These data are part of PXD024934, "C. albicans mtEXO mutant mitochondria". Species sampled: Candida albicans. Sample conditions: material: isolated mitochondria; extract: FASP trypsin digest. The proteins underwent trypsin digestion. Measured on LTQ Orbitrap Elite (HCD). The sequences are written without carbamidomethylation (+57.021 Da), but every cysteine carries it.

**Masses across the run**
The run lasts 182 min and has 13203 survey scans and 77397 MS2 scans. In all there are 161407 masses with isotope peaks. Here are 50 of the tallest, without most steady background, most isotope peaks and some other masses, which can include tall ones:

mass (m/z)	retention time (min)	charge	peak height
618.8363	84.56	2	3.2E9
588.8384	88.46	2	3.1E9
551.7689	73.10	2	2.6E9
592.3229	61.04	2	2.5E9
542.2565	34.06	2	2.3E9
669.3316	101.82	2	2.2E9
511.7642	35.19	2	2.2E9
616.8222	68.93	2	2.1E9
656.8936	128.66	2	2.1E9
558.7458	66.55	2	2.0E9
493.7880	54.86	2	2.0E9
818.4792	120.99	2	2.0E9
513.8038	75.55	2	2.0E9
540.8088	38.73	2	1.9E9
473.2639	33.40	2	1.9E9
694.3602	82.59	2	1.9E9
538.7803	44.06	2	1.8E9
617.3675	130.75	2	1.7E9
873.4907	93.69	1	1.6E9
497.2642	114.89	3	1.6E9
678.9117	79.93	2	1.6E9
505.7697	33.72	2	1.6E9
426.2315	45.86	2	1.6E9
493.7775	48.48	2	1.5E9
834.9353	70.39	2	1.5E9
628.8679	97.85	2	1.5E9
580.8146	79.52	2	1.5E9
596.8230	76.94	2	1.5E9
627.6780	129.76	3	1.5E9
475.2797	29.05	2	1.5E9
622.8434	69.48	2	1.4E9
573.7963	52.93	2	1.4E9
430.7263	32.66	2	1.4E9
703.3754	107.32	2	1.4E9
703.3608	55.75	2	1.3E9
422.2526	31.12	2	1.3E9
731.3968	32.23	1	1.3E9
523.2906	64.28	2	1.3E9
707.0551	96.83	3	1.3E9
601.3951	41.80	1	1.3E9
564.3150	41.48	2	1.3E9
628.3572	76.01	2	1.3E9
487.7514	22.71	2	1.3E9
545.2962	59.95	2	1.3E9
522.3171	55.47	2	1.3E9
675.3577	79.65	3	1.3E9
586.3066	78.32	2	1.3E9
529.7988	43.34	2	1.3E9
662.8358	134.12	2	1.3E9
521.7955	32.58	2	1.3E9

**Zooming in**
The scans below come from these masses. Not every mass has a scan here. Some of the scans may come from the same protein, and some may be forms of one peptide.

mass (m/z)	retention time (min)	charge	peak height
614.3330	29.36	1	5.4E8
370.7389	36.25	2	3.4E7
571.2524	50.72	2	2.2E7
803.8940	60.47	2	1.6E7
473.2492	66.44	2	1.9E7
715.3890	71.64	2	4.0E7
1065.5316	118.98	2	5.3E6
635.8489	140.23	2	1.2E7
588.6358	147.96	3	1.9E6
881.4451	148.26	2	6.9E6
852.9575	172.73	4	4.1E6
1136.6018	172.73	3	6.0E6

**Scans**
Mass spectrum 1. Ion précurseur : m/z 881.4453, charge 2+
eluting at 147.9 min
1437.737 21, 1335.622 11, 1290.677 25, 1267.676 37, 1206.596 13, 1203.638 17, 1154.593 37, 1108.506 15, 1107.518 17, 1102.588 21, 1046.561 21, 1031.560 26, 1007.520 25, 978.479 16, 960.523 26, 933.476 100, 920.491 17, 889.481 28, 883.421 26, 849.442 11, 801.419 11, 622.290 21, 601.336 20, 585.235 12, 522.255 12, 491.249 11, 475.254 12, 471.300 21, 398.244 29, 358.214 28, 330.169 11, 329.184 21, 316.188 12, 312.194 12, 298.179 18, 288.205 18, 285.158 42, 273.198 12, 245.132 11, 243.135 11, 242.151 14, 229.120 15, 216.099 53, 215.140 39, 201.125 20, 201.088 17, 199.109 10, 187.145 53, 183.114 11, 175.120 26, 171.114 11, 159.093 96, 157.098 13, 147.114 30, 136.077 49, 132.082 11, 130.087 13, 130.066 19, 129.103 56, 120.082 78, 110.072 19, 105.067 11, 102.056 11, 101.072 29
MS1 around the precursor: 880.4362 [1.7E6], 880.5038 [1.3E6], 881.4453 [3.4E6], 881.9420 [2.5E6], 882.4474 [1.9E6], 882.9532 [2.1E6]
Putative IDs:
- AEWSELIPTIMENTK [90%]
Source protein: Importin-95 (CAALFM_C102240WA, Q59VX7)
Explained peaks:
- 102.06: imm E
- 129.10: y1-H2O
- 130.09: y1-NH3
- 147.11: y1
- 159.09: imm W
- 201.09: b2
- 312.19: internal IPT
- 330.17: internal SEL
- 491.25: y4
- 585.24: b5-H2O
- 622.29: y5
- 933.48: y8
- 1046.56: y9

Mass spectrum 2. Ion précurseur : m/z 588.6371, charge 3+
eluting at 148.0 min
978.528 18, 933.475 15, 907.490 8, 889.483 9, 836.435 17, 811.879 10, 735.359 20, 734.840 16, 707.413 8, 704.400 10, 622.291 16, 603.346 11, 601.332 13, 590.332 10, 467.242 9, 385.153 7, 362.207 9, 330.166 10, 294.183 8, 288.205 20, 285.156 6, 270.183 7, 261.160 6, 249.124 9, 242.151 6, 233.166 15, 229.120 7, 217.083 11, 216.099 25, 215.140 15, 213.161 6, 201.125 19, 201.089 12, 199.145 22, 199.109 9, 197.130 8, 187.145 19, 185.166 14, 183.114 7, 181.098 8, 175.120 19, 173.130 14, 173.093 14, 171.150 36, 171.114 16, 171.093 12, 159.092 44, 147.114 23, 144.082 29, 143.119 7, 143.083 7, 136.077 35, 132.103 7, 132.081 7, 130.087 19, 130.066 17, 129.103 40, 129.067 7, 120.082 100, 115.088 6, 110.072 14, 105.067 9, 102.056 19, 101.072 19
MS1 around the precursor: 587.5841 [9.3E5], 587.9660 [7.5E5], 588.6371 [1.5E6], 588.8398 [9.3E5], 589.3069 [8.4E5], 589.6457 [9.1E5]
Putative IDs:
- AEWSELIPTIMENTK isolated at M+2 [80%]
Source protein: Importin-95 (CAALFM_C102240WA, Q59VX7), if the peptide is right
Explained peaks:
- 102.06: imm E
- 129.10: y1-H2O
- 130.09: y1-NH3
- 147.11: y1
- 159.09: imm W
- 173.09: a2
- 201.09: b2
- 362.21: y3
- 467.24: y8^2
- 622.29: y5
- 933.48: y8

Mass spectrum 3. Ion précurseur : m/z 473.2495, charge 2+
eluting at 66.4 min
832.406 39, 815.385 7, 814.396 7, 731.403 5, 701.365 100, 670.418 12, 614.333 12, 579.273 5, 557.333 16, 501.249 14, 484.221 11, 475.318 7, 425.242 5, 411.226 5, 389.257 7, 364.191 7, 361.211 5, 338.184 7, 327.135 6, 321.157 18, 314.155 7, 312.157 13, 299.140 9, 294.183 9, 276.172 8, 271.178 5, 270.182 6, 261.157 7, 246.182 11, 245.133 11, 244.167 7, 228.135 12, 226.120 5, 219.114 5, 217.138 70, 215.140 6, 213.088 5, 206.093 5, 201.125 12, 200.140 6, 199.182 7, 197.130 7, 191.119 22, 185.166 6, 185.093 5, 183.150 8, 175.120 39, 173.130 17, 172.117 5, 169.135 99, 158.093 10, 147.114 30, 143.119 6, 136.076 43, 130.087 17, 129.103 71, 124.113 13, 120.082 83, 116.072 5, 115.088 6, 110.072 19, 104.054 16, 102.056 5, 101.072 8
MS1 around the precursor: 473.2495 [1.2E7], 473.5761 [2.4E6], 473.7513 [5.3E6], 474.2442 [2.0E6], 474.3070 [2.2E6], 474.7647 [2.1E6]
Putative IDs:
- IMSLYYR [99%]
Source protein: Importin-95 (CAALFM_C102240WA, Q59VX7)
Explained peaks:
- 104.05: imm M
- 136.08: imm Y
- 158.09: y1-NH3
- 175.12: y1
- 217.14: a2
- 245.13: b2
- 314.16: b3-H2O
- 321.16: y2-NH3
- 338.18: y2
- 364.19: internal SLY
- 484.22: y3-NH3
- 501.25: y3
- 614.33: y4
- 701.37: y5
- 814.40: y6-H2O
- 815.39: y6-NH3
- 832.41: y6

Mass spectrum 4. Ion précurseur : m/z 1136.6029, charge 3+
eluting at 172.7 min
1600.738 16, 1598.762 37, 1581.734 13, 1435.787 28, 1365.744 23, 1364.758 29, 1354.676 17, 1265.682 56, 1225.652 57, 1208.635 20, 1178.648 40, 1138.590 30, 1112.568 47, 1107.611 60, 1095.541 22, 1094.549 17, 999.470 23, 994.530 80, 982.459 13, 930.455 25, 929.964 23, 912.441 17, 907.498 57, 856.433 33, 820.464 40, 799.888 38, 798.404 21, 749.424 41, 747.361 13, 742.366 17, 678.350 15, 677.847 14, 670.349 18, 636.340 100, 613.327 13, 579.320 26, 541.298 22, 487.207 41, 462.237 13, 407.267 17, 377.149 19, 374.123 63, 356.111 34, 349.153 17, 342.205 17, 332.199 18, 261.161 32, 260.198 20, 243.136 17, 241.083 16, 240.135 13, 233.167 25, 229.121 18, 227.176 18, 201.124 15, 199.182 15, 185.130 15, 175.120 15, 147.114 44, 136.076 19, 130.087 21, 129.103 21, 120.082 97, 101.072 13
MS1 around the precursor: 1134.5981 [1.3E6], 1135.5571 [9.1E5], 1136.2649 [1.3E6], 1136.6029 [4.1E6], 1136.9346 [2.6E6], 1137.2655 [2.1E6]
Putative IDs:
- LLDAQEQNSLIEEDIFIAVSALSSAIGGDFIK isolated at M+1 [99%]
Source protein: Importin-95 (CAALFM_C102240WA, Q59VX7)
Explained peaks:
- 101.07: imm Q
- 120.08: imm F
- 129.10: y1-H2O
- 130.09: y1-NH3
- 147.11: y1
- 185.13: internal IA
- 199.18: a2
- 201.12: internal SL
- 227.18: b2
- 229.12: internal LD
- 233.17: internal IF-CO
- 243.14: internal IE
- 260.20: y2
- 261.16: internal IF
- 332.20: internal FIA
- 342.21: b3
- 356.11: internal EED-H2O
- 374.12: internal EED
- 377.15: internal GGDF
- 407.27: y3
- 487.21: internal IEED
- 541.30: b5
- 579.32: y5
- 636.34: y6
- 670.35: b6
- 749.42: y7
- 798.40: b7
- 820.46: y8
- 907.50: y9
- 912.44: b8
- 982.46: b9-NH3
- 994.53: y10
- 999.47: b9
- 1094.55: b10-H2O
- 1095.54: b10-NH3
- 1107.61: y11
- 1112.57: b10
- 1178.65: y12
- 1208.64: b11-NH3
- 1225.65: b11
- 1265.68: y13
- 1364.76: y14
- 1435.79: y15
- 1581.73: b14-NH3
- 1598.76: b14

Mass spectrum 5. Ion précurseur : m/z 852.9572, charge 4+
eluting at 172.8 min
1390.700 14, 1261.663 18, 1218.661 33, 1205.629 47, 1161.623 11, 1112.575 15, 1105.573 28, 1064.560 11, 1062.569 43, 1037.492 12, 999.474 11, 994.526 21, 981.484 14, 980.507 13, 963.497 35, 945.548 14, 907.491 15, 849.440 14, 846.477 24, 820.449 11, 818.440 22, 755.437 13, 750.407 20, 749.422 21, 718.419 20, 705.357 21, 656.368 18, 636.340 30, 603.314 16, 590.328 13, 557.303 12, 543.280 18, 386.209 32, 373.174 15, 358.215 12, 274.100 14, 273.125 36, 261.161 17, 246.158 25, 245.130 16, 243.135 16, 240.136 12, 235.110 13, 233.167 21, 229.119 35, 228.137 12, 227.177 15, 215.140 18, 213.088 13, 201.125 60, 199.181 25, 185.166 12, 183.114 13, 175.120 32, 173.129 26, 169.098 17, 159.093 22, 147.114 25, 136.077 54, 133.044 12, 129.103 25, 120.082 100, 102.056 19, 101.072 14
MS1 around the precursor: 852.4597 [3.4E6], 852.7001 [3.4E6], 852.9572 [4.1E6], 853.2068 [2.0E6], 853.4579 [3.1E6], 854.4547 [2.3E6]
Putative IDs:
- LLDAQEQNSLIEEDIFIAVSALSSAIGGDFIK isolated at M+2 [90%]
Source protein: Importin-95 (CAALFM_C102240WA, Q59VX7)
Explained peaks:
- 101.07: imm Q
- 102.06: imm E
- 120.08: imm F
- 129.10: y1-H2O
- 147.11: y1
- 199.18: a2
- 227.18: b2
- 228.14: internal IGG
- 636.34: y6
- 749.42: y7
- 820.45: y8
- 907.49: y9
- 981.48: b9-H2O
- 994.53: y10
- 999.47: b9
- 1112.58: b10
- 1161.62: y12-NH3

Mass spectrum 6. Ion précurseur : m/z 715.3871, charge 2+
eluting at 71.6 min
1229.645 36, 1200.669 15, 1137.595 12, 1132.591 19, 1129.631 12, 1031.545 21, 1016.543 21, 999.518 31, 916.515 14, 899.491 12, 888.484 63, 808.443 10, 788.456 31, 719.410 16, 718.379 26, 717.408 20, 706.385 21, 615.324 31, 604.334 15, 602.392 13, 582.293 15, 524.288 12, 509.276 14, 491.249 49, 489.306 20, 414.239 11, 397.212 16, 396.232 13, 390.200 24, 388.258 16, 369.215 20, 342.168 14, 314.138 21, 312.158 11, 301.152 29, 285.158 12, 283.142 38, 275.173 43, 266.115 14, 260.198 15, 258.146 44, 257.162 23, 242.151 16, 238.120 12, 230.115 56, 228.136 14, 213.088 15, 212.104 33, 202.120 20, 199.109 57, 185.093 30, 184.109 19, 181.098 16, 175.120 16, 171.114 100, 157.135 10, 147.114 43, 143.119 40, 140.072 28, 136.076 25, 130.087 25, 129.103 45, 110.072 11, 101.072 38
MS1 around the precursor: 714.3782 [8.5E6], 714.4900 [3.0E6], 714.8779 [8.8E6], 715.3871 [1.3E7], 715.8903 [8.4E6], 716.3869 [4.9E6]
Putative IDs:
- QTALQGLNITDQK [99%]
Source protein: Importin-95 (CAALFM_C102240WA, Q59VX7)
Explained peaks:
- 101.07: a1
- 129.10: y1-H2O
- 130.09: y1-NH3
- 143.12: internal GL-CO
- 147.11: y1
- 171.11: internal GL
- 202.12: a2
- 212.10: b2-H2O
- 213.09: b2-NH3
- 228.14: internal LN
- 230.12: b2
- 242.15: internal LQ
- 257.16: y2-H2O
- 258.15: y2-NH3
- 275.17: y2
- 283.14: b3-H2O
- 285.16: internal GLN
- 301.15: b3
- 390.20: y3
- 397.21: b4-NH3
- 414.24: b4
- 491.25: y4
- 524.29: b5-H2O
- 582.29: b6-NH3
- 604.33: y5
- 706.39: precursor-H2O^2
- 718.38: y6
- 808.44: b8-H2O
- 888.48: y8
- 999.52: y9-NH3
- 1016.54: y9
- 1129.63: y10
- 1137.60: b11-H2O
- 1200.67: y11

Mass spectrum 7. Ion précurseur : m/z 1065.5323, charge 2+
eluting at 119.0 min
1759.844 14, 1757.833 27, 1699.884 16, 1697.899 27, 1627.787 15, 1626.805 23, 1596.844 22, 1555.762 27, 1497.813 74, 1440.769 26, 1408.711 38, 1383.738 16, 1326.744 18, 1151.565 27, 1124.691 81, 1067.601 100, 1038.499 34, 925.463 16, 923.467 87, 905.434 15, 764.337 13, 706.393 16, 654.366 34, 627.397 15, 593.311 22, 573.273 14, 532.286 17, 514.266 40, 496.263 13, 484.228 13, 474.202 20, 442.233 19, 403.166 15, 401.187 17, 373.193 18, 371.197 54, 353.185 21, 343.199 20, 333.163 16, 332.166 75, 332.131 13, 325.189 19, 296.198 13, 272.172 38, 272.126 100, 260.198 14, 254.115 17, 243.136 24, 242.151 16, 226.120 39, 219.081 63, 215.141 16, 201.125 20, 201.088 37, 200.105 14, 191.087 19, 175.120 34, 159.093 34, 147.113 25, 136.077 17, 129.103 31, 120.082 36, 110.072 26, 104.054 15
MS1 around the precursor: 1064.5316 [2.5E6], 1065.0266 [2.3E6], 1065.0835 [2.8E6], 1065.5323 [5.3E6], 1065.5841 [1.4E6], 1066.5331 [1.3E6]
Putative IDs:
- EAAVMAFGSILDGPDHEQLK isolated at M+2 [99%]
Source protein: Importin-95 (CAALFM_C102240WA, Q59VX7)
Explained peaks:
- 104.05: imm M
- 110.07: imm H
- 120.08: imm F
- 129.10: y1-H2O
- 147.11: y1
- 201.09: b2
- 242.15: internal AAV
- 254.12: b3-H2O
- 260.20: y2
- 272.13: b3
- 343.20: a4
- 353.19: b4-H2O
- 371.20: b4
- 373.19: internal AAVM
- 484.23: b5-H2O
- 573.27: b6
- 654.37: y5
- 905.43: y8-H2O
- 923.47: y8
- 1038.50: y9
- 1151.57: y10
- 1408.71: y13
- 1555.76: y14
- 1626.81: y15
- 1757.83: y16

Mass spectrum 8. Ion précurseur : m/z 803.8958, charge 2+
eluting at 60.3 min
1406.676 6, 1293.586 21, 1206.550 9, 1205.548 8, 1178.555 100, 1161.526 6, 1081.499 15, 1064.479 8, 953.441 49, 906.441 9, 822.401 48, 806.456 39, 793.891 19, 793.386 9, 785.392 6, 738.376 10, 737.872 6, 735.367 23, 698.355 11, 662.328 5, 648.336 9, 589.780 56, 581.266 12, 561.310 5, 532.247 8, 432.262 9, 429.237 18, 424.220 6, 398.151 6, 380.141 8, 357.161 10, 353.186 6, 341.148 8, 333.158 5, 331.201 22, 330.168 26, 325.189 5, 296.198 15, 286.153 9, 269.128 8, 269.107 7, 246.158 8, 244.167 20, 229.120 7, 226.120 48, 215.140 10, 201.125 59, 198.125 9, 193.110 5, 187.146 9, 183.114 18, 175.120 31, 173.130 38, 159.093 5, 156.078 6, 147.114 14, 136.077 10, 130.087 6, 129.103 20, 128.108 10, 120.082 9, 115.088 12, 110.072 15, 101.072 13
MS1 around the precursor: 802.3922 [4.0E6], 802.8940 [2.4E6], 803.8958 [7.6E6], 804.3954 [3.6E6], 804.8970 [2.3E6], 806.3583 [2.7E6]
Putative IDs:
- VTLDPQMSSSESVAR [99%]
Source protein: Importin-95 (CAALFM_C102240WA, Q59VX7)
Explained peaks:
- 101.07: imm Q
- 173.13: a2
- 175.12: y1
- 183.11: b2-H2O
- 187.15: internal TL-CO
- 198.13: internal PQ-CO
- 201.13: b2
- 215.14: internal TL
- 226.12: internal PQ
- 229.12: internal LD
- 246.16: y2
- 296.20: b3-H2O
- 330.17: internal TLD
- 341.15: internal DPQ
- 357.16: internal PQM
- 429.24: b4
- 432.26: y4
- 532.25: y10-H2O^2
- 581.27: y11-NH3^2
- 589.78: y11^2
- 648.34: y6
- 735.37: y7
- 785.39: b7
- 822.40: y8
- 953.44: y9
- 1064.48: y10-NH3
- 1081.50: y10
- 1161.53: y11-NH3
- 1178.56: y11
- 1293.59: y12
- 1406.68: y13

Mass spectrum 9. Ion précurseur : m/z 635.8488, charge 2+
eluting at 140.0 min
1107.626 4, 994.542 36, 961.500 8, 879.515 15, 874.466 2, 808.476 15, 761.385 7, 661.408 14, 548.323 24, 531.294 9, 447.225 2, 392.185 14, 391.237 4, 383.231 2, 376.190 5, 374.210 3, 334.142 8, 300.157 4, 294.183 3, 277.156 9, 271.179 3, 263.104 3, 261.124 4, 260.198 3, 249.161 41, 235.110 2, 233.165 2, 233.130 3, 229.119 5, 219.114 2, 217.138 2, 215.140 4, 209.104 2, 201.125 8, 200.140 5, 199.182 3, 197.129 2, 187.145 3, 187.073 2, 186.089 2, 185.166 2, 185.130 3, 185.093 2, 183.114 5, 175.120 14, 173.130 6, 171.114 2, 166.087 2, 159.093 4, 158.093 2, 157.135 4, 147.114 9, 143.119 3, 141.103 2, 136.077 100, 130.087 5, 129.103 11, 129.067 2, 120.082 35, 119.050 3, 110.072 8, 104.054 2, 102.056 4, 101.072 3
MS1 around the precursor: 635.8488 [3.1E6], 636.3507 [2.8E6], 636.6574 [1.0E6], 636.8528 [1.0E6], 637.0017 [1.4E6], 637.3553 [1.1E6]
Putative IDs:
- YLDAFLPYLR [99%]
Source protein: Importin-95 (CAALFM_C102240WA, Q59VX7)
Explained peaks:
- 120.08: imm F
- 136.08: imm Y
- 158.09: y1-NH3
- 175.12: y1
- 187.07: internal DA
- 201.13: internal LD-CO
- 219.11: internal AF
- 229.12: internal LD
- 233.13: internal PY-CO
- 249.16: a2
- 261.12: internal PY
- 271.18: y2-NH3
- 277.16: b2
- 300.16: internal LDA
- 334.14: internal DAF
- 374.21: internal LPY
- 392.19: b3
- 447.23: internal LDAF
- 531.29: y4-NH3
- 548.32: y4
- 661.41: y5
- 808.48: y6
- 879.52: y7
- 994.54: y8
- 1107.63: y9

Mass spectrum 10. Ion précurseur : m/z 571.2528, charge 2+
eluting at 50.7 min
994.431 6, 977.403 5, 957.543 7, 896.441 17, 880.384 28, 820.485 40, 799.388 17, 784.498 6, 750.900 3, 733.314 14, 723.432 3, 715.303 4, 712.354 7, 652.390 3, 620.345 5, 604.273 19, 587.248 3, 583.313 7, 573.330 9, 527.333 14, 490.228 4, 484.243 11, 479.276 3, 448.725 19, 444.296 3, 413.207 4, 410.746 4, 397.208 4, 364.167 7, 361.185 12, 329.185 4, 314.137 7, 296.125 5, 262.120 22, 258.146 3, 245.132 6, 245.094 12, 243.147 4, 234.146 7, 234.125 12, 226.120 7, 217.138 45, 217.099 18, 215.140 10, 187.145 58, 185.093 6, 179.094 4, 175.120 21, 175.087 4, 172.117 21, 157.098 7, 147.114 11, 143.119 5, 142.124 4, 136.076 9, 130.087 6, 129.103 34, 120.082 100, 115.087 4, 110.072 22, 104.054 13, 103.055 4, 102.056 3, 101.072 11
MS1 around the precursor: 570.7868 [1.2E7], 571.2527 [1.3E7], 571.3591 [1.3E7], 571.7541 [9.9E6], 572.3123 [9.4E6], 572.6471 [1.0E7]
Putative IDs:
- FNFENEGER [99%]
Source protein: Importin-95 (CAALFM_C102240WA, Q59VX7)
Explained peaks:
- 102.06: imm E
- 120.08: imm F
- 175.12: y1
- 234.13: a2
- 245.09: b2-NH3
- 262.12: b2
- 361.19: y3
- 490.23: y4
- 587.25: y5-NH3
- 604.27: y5
- 715.30: y6-H2O
- 733.31: y6
- 880.38: y7
- 977.40: y8-NH3
- 994.43: y8
Probably mixed in: MLPSEVSYSK (2+, m/z 570.79): y1 147.11, y2 234.15, b2 245.13, y3 397.21, y4 484.24, y5 583.31, y6 712.35, y7 799.39, y8 896.44

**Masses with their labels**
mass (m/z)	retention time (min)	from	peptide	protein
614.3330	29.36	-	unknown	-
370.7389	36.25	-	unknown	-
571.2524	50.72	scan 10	FNFENEGER	Importin-95 (Q59VX7)
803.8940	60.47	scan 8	VTLDPQMSSSESVAR	Importin-95 (Q59VX7)
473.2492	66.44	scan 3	IMSLYYR	Importin-95 (Q59VX7)
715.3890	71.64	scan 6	QTALQGLNITDQK	Importin-95 (Q59VX7)
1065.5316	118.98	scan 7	EAAVMAFGSILDGPDHEQLK isolated at M+2	Importin-95 (Q59VX7)
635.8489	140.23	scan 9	YLDAFLPYLR	Importin-95 (Q59VX7)
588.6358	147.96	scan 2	AEWSELIPTIMENTK isolated at M+2 (uncertain)	Importin-95 (Q59VX7), if the peptide is right
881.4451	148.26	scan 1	AEWSELIPTIMENTK	Importin-95 (Q59VX7)
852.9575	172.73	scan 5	LLDAQEQNSLIEEDIFIAVSALSSAIGGDFIK isolated at M+2	Importin-95 (Q59VX7)
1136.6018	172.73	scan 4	LLDAQEQNSLIEEDIFIAVSALSSAIGGDFIK isolated at M+1	Importin-95 (Q59VX7)

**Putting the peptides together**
- Scans 1, 3, 4, 5, 6, 7, 8, 9 and 10: 8 peptides of Importin-95 (CAALFM_C102240WA, Q59VX7). These scans cover residues 94-106, 126-140, 210-218, 247-253, 392-411, 614-655 and 796-810 of its 875 residues. Scan 2 may belong here too.